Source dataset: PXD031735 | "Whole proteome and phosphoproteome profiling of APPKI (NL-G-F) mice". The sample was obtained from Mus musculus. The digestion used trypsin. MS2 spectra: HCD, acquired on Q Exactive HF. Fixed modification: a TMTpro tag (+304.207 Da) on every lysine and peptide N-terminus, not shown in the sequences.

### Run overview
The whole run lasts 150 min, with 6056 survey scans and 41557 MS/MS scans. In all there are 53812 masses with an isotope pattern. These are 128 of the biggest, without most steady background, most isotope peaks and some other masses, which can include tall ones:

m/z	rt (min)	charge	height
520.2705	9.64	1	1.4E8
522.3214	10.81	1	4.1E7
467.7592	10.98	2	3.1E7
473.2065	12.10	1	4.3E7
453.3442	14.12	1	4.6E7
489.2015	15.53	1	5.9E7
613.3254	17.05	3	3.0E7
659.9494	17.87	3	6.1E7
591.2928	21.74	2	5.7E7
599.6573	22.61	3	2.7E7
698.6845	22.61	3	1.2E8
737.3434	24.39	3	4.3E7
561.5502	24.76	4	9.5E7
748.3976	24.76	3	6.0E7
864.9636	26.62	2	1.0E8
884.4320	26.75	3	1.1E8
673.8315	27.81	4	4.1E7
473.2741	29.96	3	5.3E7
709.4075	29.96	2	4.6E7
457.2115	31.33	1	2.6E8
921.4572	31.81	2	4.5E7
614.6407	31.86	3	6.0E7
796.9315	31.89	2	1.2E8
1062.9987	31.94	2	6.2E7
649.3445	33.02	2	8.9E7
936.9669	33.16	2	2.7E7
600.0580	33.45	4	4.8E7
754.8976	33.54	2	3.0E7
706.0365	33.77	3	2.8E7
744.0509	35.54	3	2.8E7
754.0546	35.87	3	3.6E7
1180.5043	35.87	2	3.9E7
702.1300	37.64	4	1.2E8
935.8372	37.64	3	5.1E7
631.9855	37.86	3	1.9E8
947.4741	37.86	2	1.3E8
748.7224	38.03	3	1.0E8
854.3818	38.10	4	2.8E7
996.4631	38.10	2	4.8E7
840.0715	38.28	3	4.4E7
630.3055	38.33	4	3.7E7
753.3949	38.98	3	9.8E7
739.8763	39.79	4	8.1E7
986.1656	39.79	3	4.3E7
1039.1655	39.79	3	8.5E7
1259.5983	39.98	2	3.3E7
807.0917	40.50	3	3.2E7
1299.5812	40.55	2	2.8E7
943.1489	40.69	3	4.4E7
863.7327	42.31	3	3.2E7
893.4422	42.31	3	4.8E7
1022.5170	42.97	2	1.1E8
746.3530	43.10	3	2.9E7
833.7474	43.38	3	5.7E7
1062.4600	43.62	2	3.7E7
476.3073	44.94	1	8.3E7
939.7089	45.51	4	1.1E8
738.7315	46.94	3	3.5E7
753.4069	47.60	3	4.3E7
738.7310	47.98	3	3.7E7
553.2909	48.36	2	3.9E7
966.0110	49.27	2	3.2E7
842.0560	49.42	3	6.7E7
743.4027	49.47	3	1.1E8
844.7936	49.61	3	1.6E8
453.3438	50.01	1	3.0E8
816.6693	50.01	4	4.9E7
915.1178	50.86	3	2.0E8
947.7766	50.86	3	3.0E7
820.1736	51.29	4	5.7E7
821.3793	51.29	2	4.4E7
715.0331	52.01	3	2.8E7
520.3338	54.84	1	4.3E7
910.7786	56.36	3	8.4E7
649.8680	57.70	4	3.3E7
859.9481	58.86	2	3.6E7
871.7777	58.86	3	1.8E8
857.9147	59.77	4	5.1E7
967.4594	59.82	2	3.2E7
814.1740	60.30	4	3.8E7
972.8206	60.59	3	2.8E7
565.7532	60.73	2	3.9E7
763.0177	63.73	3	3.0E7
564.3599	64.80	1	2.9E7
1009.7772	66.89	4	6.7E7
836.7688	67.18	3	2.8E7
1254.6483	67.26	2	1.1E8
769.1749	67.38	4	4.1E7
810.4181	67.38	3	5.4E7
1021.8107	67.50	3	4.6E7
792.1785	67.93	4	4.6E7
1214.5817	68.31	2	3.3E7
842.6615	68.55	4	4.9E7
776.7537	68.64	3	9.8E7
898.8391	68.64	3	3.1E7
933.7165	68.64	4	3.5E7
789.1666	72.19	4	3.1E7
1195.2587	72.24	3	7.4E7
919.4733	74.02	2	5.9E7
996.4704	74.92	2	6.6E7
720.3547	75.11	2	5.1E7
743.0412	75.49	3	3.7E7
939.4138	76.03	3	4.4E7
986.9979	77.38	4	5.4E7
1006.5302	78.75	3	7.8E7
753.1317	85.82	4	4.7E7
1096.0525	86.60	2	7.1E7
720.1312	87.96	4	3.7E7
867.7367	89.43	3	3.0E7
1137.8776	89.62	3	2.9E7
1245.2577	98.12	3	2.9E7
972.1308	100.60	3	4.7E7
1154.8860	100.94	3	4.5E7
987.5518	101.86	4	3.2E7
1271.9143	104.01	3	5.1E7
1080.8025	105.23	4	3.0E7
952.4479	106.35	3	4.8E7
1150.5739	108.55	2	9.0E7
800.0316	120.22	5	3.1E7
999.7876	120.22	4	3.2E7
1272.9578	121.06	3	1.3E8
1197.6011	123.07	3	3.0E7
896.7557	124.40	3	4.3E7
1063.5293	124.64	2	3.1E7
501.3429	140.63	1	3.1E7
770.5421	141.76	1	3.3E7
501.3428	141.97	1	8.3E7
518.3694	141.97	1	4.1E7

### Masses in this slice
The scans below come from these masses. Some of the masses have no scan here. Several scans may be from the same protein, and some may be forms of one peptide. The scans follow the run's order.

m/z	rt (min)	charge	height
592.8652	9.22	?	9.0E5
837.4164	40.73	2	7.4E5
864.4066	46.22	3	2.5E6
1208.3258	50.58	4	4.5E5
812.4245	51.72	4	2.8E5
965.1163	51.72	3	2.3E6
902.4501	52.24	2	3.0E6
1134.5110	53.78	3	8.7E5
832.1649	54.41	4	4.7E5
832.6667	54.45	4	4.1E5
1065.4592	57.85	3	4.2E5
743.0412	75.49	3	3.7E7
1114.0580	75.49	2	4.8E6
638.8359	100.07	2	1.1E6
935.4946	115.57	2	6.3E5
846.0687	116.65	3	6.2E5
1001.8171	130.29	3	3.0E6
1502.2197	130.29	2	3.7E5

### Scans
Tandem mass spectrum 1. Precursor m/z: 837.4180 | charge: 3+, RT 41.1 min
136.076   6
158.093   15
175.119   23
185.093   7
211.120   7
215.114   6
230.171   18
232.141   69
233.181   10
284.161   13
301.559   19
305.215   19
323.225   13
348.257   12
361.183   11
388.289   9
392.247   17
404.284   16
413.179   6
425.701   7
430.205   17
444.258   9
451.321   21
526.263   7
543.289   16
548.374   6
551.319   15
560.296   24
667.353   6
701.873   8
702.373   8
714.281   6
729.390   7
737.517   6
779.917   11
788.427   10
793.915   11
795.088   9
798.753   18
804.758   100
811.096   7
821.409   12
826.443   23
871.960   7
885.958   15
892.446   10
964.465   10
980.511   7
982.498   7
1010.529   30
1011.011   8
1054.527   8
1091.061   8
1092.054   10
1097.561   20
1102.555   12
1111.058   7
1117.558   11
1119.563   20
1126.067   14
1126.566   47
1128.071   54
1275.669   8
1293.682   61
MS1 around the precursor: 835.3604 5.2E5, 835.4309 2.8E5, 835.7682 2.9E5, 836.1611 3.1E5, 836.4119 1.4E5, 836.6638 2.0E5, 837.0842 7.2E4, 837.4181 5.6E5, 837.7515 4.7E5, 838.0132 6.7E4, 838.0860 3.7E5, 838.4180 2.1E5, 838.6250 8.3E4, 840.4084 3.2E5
Identified fragments: 175.119 (y1 +R); 232.141 (y2 +G); 361.183 (y3 +E); 392.247 (b1 +S); 821.409 (b8); 892.446 (b9 +A); 560.296 (b11^2+ +AR); 701.873 (b14^2+ +PVS); 793.915 (b16^2+ +PS); 885.958 (b18^2+ +PS); 158.093 (y1-17); 215.114 (y2-17); 430.205 (y4-98); 543.289 (y5-98); 729.390 (y7-98); 826.443 (y8-98); 1010.529 (y10-98); 1097.561 (y11-98); 1293.682 (y13-98); 982.498 (y22-98^2+); 1011.011 (y23-98^2+); 1102.555 (b11-17); 1091.061 (b22-98^2+); 804.758 (precursor-98^3+); 185.093 (SP internal); 284.161 (PVS internal); 305.215 (tag ion); 702.373 (b14^2+ isotope)
Peptide candidates:
- SGGGSGGGAARPVSPSPSVLS[Phospho]EGR	0.99

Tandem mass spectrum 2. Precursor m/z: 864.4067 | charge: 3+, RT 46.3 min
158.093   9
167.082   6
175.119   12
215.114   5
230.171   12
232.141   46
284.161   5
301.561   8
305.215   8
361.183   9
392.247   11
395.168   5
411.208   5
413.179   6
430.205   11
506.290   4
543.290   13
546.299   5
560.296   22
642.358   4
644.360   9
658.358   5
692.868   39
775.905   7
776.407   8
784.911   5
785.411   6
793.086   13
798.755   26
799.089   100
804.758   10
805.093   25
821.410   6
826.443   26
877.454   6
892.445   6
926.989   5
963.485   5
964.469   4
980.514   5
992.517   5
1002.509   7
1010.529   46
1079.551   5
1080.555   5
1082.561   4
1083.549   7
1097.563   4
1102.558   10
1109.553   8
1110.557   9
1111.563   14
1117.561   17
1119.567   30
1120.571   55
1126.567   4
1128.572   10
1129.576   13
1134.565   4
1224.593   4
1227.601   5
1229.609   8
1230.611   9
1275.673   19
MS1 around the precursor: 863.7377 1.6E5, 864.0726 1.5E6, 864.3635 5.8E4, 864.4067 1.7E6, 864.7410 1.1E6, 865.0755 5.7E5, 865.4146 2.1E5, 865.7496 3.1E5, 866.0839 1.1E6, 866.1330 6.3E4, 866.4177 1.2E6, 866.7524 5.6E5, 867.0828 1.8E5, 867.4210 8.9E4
Identified fragments: 175.119 (y1 +R); 232.141 (y2 +G); 361.183 (y3 +E); 392.247 (b1 +S); 506.290 (b3 +GG); 821.410 (b8); 892.445 (b9 +A); 963.485 (b10 +A); 560.296 (b11^2+ +R); 658.358 (b13^2+ +PV); 158.093 (y1-17); 215.114 (y2-17); 430.205 (y4-98); 543.290 (y5-98); 642.358 (y6-98); 826.443 (y8-98); 1010.529 (y10-98); 1102.558 (b11-17); 692.868 (b14-98^2+); 784.911 (b16-98^2+); 284.161 (PSV internal); 305.215 (tag ion); 785.411 (b16-98^2+ isotope)
Peptide candidates:
- SGGGSGGGAARPVS[Phospho]PSPSVLS[Phospho]EGR picked at isotope +1	0.99

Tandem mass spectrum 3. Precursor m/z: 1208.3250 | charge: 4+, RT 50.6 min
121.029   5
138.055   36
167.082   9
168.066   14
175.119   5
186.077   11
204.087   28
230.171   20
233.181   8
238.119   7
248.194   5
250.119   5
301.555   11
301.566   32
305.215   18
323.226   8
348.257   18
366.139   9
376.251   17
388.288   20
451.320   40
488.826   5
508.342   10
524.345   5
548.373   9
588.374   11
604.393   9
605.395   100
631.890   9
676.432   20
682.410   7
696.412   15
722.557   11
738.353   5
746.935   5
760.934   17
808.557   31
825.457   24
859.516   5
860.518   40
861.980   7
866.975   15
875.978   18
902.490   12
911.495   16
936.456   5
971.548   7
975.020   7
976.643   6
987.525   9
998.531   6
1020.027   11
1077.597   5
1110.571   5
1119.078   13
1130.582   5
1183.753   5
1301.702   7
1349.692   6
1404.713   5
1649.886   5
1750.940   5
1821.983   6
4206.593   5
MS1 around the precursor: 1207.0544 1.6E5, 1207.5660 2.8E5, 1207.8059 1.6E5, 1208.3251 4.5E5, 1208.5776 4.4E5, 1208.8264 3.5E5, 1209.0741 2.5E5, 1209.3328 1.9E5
Identified fragments: 451.320 (y1 +K); 508.342 (y2 +G); 605.395 (y3 +P); 676.432 (y4 +A); 860.518 (y6 +PS); 1301.702 (y10); 376.251 (b1 +A); 808.557 (b2 +K); 976.643 (b4 +PA); 488.826 (b4^2+); 524.345 (b5^2+ +A); 588.374 (b6^2+ +Q); 631.890 (b7^2+ +S); 696.412 (b8^2+ +E); 760.934 (b9^2+ +E); 825.457 (b10^2+ +E); 1750.940 (b11 +T); 875.978 (b11^2+); 1821.983 (b12 +A); 911.495 (b12^2+); 971.548 (y7-18); 1020.027 (y17-98^2+); 1119.078 (y19-98^2+); 866.975 (b11-18^2+); 902.490 (b12-18^2+); 348.257 (a1); 305.215 (tag ion)
Peptide candidates:
- AKPAAQSEEETATS[Phospho]PAAS[Phospho]PTPQSAERS[Phospho]PSQEPSAPGK	0.55
- AKPAAQSEEETATS[Phospho]PAAS[Phospho]PTPQS[Phospho]AERSPSQEPSAPGK	0.10
- AKPAAQSEEETAT[Phospho]SPAAS[Phospho]PTPQSAERS[Phospho]PSQEPSAPGK	0.05
- AKPAAQSEEETATSPAAS[Phospho]PT[Phospho]PQSAERS[Phospho]PSQEPSAPGK	0.05
- other	0.25
The fragments leave the site open.

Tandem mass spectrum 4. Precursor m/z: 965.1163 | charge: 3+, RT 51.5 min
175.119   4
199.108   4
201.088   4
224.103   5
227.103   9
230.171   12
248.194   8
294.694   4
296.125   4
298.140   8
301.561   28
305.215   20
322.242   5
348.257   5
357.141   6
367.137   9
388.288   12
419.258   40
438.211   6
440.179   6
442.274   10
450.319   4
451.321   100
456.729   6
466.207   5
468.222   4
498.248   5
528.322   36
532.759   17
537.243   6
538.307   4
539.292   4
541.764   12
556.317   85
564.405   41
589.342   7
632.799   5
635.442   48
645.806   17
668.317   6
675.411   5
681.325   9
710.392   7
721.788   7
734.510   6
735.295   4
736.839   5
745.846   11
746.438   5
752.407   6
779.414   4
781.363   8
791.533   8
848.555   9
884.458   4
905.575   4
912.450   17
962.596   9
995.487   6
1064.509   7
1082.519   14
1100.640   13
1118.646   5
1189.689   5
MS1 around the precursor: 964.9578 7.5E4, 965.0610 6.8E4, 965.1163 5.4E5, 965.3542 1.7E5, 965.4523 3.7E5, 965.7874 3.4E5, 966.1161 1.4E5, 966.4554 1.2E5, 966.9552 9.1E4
Identified fragments: 451.321 (y1 +K); 564.405 (y2 +L); 635.442 (y3 +A); 734.510 (y4 +V); 791.533 (y5 +G); 848.555 (y6 +G); 905.575 (y7 +G); 962.596 (y8 +G); 419.258 (b1 +N); 556.317 (b2 +H); 710.392 (b4 +PG); 912.450 (b6 +SD); 456.729 (b6^2+); 1118.646 (y10-98); 1189.689 (y11-98); 538.307 (b2-18); 539.292 (b2-17); 779.414 (b5-18); 995.487 (b7-98); 498.248 (b7-98^2+); 1082.519 (b8-98); 541.764 (b8-98^2+); 528.322 (a2); 884.458 (a6); 199.108 (PE-28 internal); 201.088 (EA internal); 227.103 (PE internal); 298.140 (PEA internal); 357.141 (PGSD internal); 305.215 (tag ion)
Peptide candidates:
- NHPGSDT[Phospho]SPEAEASS[Phospho]GGGGVALK	0.40
- NHPGSDT[Phospho]SPEAEAS[Phospho]SGGGGVALK	0.30
- NHPGSDTS[Phospho]PEAEASS[Phospho]GGGGVALK	0.15
- NHPGSDTS[Phospho]PEAEAS[Phospho]SGGGGVALK	0.10
The fragments leave the site open.

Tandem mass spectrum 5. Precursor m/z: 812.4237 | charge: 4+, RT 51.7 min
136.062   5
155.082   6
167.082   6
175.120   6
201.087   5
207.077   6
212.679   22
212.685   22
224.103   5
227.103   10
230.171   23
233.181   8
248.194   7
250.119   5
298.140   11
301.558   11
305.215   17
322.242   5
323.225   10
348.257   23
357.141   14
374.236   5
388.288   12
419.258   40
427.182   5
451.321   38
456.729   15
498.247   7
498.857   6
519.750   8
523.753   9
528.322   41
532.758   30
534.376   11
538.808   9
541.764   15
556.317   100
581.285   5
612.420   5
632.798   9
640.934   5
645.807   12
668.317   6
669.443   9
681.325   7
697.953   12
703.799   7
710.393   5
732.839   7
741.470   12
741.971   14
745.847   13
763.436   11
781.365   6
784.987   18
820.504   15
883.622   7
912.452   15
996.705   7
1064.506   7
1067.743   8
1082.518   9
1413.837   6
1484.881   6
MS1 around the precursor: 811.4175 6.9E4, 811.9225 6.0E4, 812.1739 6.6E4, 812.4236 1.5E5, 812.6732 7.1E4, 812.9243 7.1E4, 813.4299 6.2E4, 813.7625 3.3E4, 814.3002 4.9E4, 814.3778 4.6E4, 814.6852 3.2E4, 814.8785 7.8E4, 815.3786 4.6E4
Identified fragments: 451.321 (y1 +K); 883.622 (y2 +K); 996.705 (y3 +L); 498.857 (y3^2+); 1067.743 (y4 +A); 534.376 (y4^2+); 612.420 (y6^2+ +GV); 640.934 (y7^2+ +G); 669.443 (y8^2+ +G); 697.953 (y9^2+ +G); 741.470 (y10^2+ +S); 784.987 (y11^2+ +S); 820.504 (y12^2+ +A); 419.258 (b1 +N); 556.317 (b2 +H); 710.393 (b4 +PG); 912.452 (b6 +SD); 456.729 (b6^2+); 703.799 (b10^2+); 498.247 (b7-98^2+); 1082.518 (b8-98); 541.764 (b8-98^2+); 528.322 (a2); 155.082 (PG internal); 201.087 (EA internal); 227.103 (PE internal); 298.140 (PEA internal); 357.141 (PGSD internal); 427.182 (PEAE internal); 305.215 (tag ion); 741.971 (y10^2+ isotope)
Peptide candidates:
- NHPGSDT[Phospho]SPEAEASSGGGGVALKK picked at isotope +1	0.50
- NHPGSDTS[Phospho]PEAEASSGGGGVALKK picked at isotope +1	0.45
The fragments leave the site open.

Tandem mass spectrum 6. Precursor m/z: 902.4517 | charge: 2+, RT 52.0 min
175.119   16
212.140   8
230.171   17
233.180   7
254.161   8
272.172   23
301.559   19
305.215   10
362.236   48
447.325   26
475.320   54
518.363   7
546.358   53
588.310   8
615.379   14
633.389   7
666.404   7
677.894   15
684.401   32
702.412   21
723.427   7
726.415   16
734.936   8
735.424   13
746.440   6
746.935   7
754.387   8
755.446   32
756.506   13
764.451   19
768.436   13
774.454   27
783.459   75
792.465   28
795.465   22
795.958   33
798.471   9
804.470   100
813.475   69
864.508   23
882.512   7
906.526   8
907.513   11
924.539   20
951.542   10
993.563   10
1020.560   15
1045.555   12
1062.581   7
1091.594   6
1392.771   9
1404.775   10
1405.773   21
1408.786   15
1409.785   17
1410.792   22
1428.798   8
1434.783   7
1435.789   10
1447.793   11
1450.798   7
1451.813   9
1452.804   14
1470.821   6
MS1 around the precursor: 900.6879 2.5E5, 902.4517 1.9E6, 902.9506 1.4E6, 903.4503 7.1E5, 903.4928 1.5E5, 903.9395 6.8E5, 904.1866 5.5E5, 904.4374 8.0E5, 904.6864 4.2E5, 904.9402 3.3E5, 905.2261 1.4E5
Identified fragments: 175.119 (y1 +R); 272.172 (y2 +P); 924.539 (y9); 362.236 (b1 +G); 475.320 (b2 +L); 546.358 (b3 +A); 254.161 (y2-18); 906.526 (y9-18); 907.513 (y9-17); 993.563 (y10-98); 615.379 (b4-98); 447.325 (a2); 518.363 (a3); 305.215 (tag ion)
Peptide candidates:
- GLAS[Phospho]S[Phospho]PTGGALRPR	0.75
- GLASS[Phospho]PT[Phospho]GGALRPR	0.20
The fragments leave the site open.

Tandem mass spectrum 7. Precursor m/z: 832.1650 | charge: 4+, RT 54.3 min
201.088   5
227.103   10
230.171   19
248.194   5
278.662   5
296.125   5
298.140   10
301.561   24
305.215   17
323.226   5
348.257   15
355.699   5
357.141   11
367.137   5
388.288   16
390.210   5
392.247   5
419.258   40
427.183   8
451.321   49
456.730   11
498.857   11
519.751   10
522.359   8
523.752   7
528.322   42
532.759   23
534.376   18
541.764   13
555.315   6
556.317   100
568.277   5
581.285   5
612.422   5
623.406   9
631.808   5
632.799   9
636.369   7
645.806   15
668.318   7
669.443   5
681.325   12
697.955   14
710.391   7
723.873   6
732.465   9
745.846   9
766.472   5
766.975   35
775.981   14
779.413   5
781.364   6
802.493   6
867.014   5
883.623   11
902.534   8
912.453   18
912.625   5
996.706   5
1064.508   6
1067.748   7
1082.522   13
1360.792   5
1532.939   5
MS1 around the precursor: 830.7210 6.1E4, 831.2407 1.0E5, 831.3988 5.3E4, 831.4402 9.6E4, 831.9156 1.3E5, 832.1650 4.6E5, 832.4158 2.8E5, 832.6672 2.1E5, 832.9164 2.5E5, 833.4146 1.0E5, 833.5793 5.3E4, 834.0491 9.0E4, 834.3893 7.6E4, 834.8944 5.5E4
Identified fragments: 451.321 (y1 +K); 883.623 (y2 +K); 996.706 (y3 +L); 498.857 (y3^2+); 1067.748 (y4 +A); 534.376 (y4^2+); 612.422 (y6^2+ +GV); 669.443 (y8^2+ +GG); 697.955 (y9^2+ +G); 419.258 (b1 +N); 556.317 (b2 +H); 278.662 (b2^2+); 710.391 (b4 +PG); 355.699 (b4^2+); 912.453 (b6 +SD); 456.730 (b6^2+); 732.465 (y10-98^2+); 775.981 (y11-98^2+); 779.413 (b5-18); 390.210 (b5-18^2+); 1082.522 (b8-98); 541.764 (b8-98^2+); 528.322 (a2); 201.088 (EA internal); 227.103 (PE internal); 298.140 (PEA internal); 357.141 (PGSD internal); 427.183 (PEAE internal); 305.215 (tag ion)
Peptide candidates:
- NHPGSDTS[Phospho]PEAEASS[Phospho]GGGGVALKK	0.80
- NHPGSDT[Phospho]SPEAEASS[Phospho]GGGGVALKK	0.10
- NHPGSDTS[Phospho]PEAEAS[Phospho]SGGGGVALKK	0.10
The fragments leave the site open.

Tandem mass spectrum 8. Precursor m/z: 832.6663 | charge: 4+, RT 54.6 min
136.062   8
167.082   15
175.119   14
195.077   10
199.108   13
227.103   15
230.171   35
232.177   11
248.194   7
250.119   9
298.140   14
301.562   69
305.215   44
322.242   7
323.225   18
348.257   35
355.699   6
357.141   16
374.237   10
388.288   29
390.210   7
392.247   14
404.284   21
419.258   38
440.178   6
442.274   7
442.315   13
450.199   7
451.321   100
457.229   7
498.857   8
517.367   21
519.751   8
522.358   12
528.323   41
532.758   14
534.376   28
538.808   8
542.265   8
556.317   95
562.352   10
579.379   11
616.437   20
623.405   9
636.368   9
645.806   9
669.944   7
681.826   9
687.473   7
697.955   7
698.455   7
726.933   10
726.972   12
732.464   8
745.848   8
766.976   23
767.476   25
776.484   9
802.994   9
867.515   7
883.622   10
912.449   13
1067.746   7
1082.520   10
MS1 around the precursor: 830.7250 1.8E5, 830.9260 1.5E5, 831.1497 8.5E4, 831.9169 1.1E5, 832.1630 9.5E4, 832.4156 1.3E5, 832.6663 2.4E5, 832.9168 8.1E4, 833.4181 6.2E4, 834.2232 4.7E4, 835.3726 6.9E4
Identified fragments: 451.321 (y1 +K); 883.622 (y2 +K); 442.315 (y2^2+); 498.857 (y3^2+ +L); 1067.746 (y4 +A); 534.376 (y4^2+); 697.955 (y9^2+); 419.258 (b1 +N); 556.317 (b2 +H); 355.699 (b4^2+ +PG); 912.449 (b6 +SD); 732.464 (y10-98^2+); 390.210 (b5-18^2+); 1082.520 (b8-98); 528.323 (a2); 298.140 (PEA internal); 357.141 (PGSD internal); 305.215 (tag ion); 698.455 (y9^2+ isotope)
Peptide candidates:
- NHPGSDTS[Phospho]PEAEASS[Phospho]GGGGVALKK picked at isotope +2	0.50
- NHPGSDTSPEAEAS[Phospho]S[Phospho]GGGGVALKK picked at isotope +2	0.10
- NHPGSDT[Phospho]SPEAEASS[Phospho]GGGGVALKK picked at isotope +2	0.10
- NHPGSDTS[Phospho]PEAEAS[Phospho]SGGGGVALKK picked at isotope +2	0.05
- other	0.25
The fragments leave the site open.

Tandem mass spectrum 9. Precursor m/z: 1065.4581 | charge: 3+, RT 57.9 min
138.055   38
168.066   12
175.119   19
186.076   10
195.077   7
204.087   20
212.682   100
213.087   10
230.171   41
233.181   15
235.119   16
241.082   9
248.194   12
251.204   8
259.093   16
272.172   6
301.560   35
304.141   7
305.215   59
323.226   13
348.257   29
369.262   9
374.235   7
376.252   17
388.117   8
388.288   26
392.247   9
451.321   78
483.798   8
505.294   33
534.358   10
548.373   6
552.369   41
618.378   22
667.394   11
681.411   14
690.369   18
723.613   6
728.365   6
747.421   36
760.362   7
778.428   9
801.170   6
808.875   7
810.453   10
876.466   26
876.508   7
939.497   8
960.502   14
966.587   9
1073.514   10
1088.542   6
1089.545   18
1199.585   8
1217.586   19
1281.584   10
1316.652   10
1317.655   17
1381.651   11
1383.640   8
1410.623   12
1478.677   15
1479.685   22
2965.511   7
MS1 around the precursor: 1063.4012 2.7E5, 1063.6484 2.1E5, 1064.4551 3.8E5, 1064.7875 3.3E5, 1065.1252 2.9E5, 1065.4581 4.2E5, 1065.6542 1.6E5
Identified fragments: -
Peptide candidates: no reliable match

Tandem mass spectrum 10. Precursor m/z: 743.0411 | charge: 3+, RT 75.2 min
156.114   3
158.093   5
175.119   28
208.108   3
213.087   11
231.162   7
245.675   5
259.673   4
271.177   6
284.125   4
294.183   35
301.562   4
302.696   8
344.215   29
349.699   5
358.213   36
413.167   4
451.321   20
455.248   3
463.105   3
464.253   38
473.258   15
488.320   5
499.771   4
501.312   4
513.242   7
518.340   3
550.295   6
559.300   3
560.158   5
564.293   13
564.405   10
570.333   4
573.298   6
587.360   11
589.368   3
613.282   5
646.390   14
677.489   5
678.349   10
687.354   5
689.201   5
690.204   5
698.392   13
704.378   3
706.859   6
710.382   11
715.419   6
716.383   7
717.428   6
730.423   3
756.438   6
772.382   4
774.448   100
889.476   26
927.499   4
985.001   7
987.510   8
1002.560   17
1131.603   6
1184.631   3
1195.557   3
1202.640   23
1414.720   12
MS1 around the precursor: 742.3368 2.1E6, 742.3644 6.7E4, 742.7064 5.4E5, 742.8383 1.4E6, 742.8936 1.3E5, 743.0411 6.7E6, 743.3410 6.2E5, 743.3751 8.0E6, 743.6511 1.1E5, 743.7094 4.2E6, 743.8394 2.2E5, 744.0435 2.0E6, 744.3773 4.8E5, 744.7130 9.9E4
Identified fragments: 175.119 (y1 +R); 488.320 (y4 +SLL); 589.368 (y5 +T); 646.390 (y6 +G); 717.428 (y7 +A); 774.448 (y8 +G); 889.476 (y9 +D); 1002.560 (y10 +L); 1131.603 (y11 +E); 1202.640 (y12 +A); 1414.720 (y14 +PD); 231.162 (b1^2+ +R); 518.340 (b2 +G); 259.673 (b2^2+); 513.242 (b6^2+); 613.282 (b8^2+ +AE); 158.093 (y1-17); 271.177 (y2-17); 756.438 (y8-18); 1184.631 (y12-18); 501.312 (b2-17); 587.360 (b3-98); 294.183 (b3-98^2+); 715.419 (b4-98); 358.213 (b4-98^2+); 927.499 (b6-98); 464.253 (b6-98^2+); 499.771 (b7-98^2+); 564.293 (b8-98^2+); 678.349 (b10-98^2+); 706.859 (b11-98^2+); 710.382 (precursor-98^3+); 213.087 (PD internal); 284.125 (PDA internal); 413.167 (PDAE internal)
Peptide candidates:
- RGS[Phospho]QPDAELDGAGTSLLR	0.99

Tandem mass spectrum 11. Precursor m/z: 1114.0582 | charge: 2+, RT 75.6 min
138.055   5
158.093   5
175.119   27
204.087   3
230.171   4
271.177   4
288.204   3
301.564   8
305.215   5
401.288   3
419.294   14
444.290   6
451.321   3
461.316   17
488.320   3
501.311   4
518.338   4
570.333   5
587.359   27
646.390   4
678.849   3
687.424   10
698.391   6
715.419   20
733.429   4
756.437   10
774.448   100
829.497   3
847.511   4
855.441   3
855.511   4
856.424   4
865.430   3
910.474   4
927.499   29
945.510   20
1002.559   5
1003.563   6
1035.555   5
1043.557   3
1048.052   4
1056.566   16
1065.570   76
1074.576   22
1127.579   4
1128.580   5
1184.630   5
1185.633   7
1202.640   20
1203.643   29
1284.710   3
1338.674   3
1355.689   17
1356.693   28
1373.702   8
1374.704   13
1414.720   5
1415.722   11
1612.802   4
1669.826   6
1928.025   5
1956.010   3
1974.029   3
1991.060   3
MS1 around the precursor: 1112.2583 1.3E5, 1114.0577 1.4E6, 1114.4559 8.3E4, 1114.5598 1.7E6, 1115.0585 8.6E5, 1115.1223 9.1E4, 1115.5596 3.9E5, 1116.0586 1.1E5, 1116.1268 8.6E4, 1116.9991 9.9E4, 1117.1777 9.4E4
The same neutral mass as scan 10, in a different charge state and at about the same time. The peaks in common include that scan's b2, y1, y4, y6, y8, y10, y12 and y14.
Identified fragments: 175.119 (y1 +R); 288.204 (y2 +L); 401.288 (y3 +L); 488.320 (y4 +S); 646.390 (y6 +GT); 774.448 (y8 +GA); 1002.559 (y10 +LD); 1202.640 (y12 +AE); 1414.720 (y14 +PD); 461.316 (b1 +R); 518.338 (b2 +G); 158.093 (y1-17); 271.177 (y2-17); 756.437 (y8-18); 1184.630 (y12-18); 501.311 (b2-17); 587.359 (b3-98); 715.419 (b4-98); 927.499 (b6-98); 1127.579 (b8-98); 1355.689 (b10-98); 305.215 (tag ion); 1003.563 (y10 isotope); 1128.580 (b8-98 isotope); 1203.643 (y12 isotope); 1356.693 (b10-98 isotope)
Peptide candidates:
- RGS[Phospho]QPDAELDGAGTSLLR	0.99

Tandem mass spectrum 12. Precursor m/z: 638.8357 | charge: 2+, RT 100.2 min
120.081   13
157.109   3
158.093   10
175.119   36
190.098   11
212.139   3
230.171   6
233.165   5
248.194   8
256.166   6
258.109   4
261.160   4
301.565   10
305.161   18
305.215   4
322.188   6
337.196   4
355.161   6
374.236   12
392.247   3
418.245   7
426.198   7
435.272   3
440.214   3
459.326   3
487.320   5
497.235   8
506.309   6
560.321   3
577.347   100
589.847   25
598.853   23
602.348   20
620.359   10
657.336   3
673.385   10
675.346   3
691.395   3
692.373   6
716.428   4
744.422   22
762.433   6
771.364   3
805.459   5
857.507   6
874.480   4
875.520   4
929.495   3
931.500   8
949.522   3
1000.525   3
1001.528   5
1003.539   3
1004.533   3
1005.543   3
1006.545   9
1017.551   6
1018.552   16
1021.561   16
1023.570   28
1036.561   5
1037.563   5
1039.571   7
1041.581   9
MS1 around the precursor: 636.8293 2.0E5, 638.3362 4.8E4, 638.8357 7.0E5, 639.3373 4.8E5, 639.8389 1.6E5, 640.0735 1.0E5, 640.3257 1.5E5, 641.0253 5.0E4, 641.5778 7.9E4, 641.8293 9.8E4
Identified fragments: 175.119 (y1 +R); 322.188 (y2 +F); 435.272 (y3 +L); 506.309 (y4 +A); 577.347 (y5 +A); 692.373 (y6 +D); 805.459 (y7 +I); 771.364 (b4); 157.109 (y1-18); 158.093 (y1-17); 305.161 (y2-17); 418.245 (y3-17); 560.321 (y5-17); 675.346 (y6-17); 487.320 (b2-98); 602.348 (b3-98); 673.385 (b4-98); 744.422 (b5-98); 857.507 (b6-98); 589.847 (precursor-98^2+); 233.165 (LF-28 internal); 256.166 (AAL internal); 258.109 (DAA internal); 261.160 (LF internal); 120.081 (imm. F); 305.215 (tag ion)
Peptide candidates:
- S[Phospho]IDAALFR	0.99

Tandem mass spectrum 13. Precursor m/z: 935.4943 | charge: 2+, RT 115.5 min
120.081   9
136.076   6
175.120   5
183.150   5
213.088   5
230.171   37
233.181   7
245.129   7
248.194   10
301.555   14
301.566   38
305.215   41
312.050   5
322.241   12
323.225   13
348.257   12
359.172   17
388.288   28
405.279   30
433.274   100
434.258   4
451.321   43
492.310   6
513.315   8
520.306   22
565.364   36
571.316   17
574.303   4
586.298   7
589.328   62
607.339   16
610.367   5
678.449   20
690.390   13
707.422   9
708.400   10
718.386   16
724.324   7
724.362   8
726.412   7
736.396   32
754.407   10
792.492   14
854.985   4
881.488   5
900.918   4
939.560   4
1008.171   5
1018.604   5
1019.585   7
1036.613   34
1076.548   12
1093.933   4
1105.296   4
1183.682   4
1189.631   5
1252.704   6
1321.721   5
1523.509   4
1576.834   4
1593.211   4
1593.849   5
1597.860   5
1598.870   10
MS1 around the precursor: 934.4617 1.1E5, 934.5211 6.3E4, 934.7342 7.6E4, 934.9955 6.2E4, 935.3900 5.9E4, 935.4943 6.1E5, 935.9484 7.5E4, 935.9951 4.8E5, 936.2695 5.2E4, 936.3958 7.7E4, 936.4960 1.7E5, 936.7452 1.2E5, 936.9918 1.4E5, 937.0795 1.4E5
Identified fragments: 451.321 (y1 +K); 565.364 (y2 +N); 678.449 (y3 +L); 792.492 (y4 +N); 939.560 (y5 +F); 1036.613 (y6 +P); 1183.682 (y7 +F); 433.274 (b1 +Q); 520.306 (b2 +S); 1019.585 (y6-17); 1252.704 (y8-98); 589.328 (b3-98); 736.396 (b4-98); 405.279 (a1); 492.310 (a2); 245.129 (FP internal); 359.172 (PFN internal); 586.298 (PFNLN internal); 120.081 (imm. F); 305.215 (tag ion)
Peptide candidates:
- QSS[Phospho]FPFNLNK	0.99

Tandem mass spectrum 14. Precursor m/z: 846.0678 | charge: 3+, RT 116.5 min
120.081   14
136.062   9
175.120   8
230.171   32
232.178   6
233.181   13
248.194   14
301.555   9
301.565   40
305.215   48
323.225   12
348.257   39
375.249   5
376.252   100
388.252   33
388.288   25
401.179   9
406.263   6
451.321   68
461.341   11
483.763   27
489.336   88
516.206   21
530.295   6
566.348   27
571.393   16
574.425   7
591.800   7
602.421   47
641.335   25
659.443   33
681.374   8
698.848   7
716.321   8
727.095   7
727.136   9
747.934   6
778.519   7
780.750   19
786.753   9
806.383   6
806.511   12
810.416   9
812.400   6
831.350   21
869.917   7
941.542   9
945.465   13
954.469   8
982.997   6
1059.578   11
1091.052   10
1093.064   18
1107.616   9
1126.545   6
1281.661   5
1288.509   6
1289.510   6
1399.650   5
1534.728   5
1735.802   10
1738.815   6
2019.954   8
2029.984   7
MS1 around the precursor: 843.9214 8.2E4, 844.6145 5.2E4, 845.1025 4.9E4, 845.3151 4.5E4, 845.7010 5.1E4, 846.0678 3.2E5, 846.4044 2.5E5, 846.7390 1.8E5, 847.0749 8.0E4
Identified fragments: 451.321 (y1 +K); 566.348 (y2 +D); 681.374 (y3 +D); 810.416 (y4 +E); 483.763 (y5^2+ +R); 591.800 (y7^2+ +TD); 1281.661 (y8 +V); 641.335 (y8^2+); 698.848 (y9^2+ +D); 376.252 (b1 +A); 489.336 (b2 +L); 602.421 (b3 +L); 659.443 (b4 +G); 806.511 (b5 +F); 348.257 (a1); 461.341 (a2); 574.425 (a3); 778.519 (a5); 401.179 (DRE internal); 516.206 (DRED internal); 120.081 (imm. F); 305.215 (tag ion)
Peptide candidates:
- ALLGFS[Phospho]S[Phospho]DVTDREDDK	0.99

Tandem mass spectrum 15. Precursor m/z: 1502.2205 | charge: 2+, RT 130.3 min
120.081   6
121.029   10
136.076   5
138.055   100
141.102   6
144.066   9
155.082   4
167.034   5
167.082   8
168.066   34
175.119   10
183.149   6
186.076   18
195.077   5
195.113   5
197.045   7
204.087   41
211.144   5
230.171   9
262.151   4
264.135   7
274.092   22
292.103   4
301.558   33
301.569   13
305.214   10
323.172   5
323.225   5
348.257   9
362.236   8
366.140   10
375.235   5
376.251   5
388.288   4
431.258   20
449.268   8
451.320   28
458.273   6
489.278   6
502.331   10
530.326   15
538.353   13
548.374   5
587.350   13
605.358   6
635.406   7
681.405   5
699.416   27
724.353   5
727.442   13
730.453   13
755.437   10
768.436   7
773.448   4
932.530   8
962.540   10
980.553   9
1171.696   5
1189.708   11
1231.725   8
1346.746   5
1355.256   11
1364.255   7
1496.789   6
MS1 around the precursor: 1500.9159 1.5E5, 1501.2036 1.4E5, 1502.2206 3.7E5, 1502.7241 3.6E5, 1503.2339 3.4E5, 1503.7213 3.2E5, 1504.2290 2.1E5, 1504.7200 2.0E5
Identified fragments: 175.119 (y1 +R); 262.151 (y2 +S); 375.235 (y3 +L); 489.278 (y4 +N); 699.416 (y6 +PI); 362.236 (b1 +G); 681.405 (y6-18); 768.436 (y7-98); 962.540 (y9-98); 1231.725 (y11-98); 1346.746 (y12-98); 431.258 (b2-98); 530.326 (b3-98); 587.350 (b4-98); 755.437 (b6-98); 323.172 (GPAP internal); 305.214 (tag ion)
Peptide candidates:
- GS[Phospho]VGPAPS[Phospho]LSELDLRPPS[Phospho]PINLSR	0.35
- GSVGPAPS[Phospho]LS[Phospho]ELDLRPPS[Phospho]PINLSR	0.30
- GS[Phospho]VGPAPSLS[Phospho]ELDLRPPS[Phospho]PINLSR	0.30
The fragments leave the site open.

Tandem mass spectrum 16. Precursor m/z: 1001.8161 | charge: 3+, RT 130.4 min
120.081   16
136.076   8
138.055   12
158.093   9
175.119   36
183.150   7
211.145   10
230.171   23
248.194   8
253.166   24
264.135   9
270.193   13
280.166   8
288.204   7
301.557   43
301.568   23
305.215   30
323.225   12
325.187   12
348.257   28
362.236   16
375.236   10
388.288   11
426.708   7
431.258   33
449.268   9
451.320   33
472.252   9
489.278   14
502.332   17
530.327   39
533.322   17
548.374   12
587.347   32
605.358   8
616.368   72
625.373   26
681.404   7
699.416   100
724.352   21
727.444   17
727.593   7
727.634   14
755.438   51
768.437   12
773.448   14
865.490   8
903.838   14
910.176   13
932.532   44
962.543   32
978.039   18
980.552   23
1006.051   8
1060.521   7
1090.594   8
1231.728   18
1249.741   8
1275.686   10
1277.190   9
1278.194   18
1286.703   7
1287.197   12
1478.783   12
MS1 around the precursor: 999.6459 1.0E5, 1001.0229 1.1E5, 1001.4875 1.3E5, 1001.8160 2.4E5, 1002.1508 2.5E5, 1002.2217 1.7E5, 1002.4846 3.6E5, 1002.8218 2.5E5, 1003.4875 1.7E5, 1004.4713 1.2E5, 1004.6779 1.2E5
Identified fragments: 175.119 (y1 +R); 375.236 (y3 +LS); 489.278 (y4 +N); 699.416 (y6 +PI); 1060.521 (y9 +PPS[Phospho]); 362.236 (b1 +G); 158.093 (y1-17); 472.252 (y4-17); 681.404 (y6-18); 768.437 (y7-98); 865.490 (y8-98); 962.543 (y9-98); 1231.728 (y11-98); 616.368 (y11-98^2+); 431.258 (b2-98); 530.327 (b3-98); 587.347 (b4-98); 755.438 (b6-98); 183.150 (PI-28 internal); 211.145 (PI internal); 270.193 (LR internal); 325.187 (PIN internal); 305.215 (tag ion)
Peptide candidates:
- GS[Phospho]VGPAPSLS[Phospho]ELDLRPPS[Phospho]PINLSR	0.35
- GS[Phospho]VGPAPS[Phospho]LSELDLRPPS[Phospho]PINLSR	0.35
- GSVGPAPS[Phospho]LS[Phospho]ELDLRPPS[Phospho]PINLSR	0.25
The fragments leave the site open.

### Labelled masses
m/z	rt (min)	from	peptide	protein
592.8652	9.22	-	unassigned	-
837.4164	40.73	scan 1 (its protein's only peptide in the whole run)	SGGGSGGGAARPVSPSPSVLS[Phospho]EGR	Cadps2 (rests on one peptide)
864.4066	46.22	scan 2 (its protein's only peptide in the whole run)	SGGGSGGGAARPVS[Phospho]PSPSVLS[Phospho]EGR picked at isotope +1	Cadps2 (rests on one peptide)
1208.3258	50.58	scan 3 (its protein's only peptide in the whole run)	AKPAAQSEEETATS[Phospho]PAAS[Phospho]PTPQSAERS[Phospho]PSQEPSAPGK (uncertain)	Eif3b, if the peptide is right (rests on one peptide)
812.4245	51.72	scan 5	NHPGSDT[Phospho]SPEAEASSGGGGVALKK picked at isotope +1 (site uncertain)	Slc7a8
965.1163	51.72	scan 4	NHPGSDT[Phospho]SPEAEASS[Phospho]GGGGVALK (site uncertain)	Slc7a8
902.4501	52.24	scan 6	GLAS[Phospho]S[Phospho]PTGGALRPR (site uncertain)	Prrt3
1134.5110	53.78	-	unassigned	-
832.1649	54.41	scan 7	NHPGSDTS[Phospho]PEAEASS[Phospho]GGGGVALKK (site uncertain)	Slc7a8
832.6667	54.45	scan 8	NHPGSDTS[Phospho]PEAEASS[Phospho]GGGGVALKK picked at isotope +2 (site uncertain)	Slc7a8
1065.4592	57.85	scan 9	unassigned	-
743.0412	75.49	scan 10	RGS[Phospho]QPDAELDGAGTSLLR	Prrt3
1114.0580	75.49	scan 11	RGS[Phospho]QPDAELDGAGTSLLR	Prrt3
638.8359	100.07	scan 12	S[Phospho]IDAALFR	Prrt3
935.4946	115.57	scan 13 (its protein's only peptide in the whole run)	QSS[Phospho]FPFNLNK	Ppp2r5d (rests on one peptide)
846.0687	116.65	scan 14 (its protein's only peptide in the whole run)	ALLGFS[Phospho]S[Phospho]DVTDREDDK	Strn (rests on one peptide)
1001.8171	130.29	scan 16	GS[Phospho]VGPAPSLS[Phospho]ELDLRPPS[Phospho]PINLSR (site uncertain)	Prrt3
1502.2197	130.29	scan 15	GS[Phospho]VGPAPS[Phospho]LSELDLRPPS[Phospho]PINLSR (site uncertain)	Prrt3

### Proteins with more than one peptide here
- Scans 4, 5, 7 and 8: 2 peptides of Large neutral amino acids transporter small subunit 2 (Slc7a8, Q9QXW9). These scans cover residues 14-37 of its 531 residues.
- Scans 6, 10, 11, 12, 15 and 16: 4 peptides of Proline-rich transmembrane protein 3 (Prrt3, Q6PE13). These scans cover residues 782-813 and 829-860 of its 971 residues.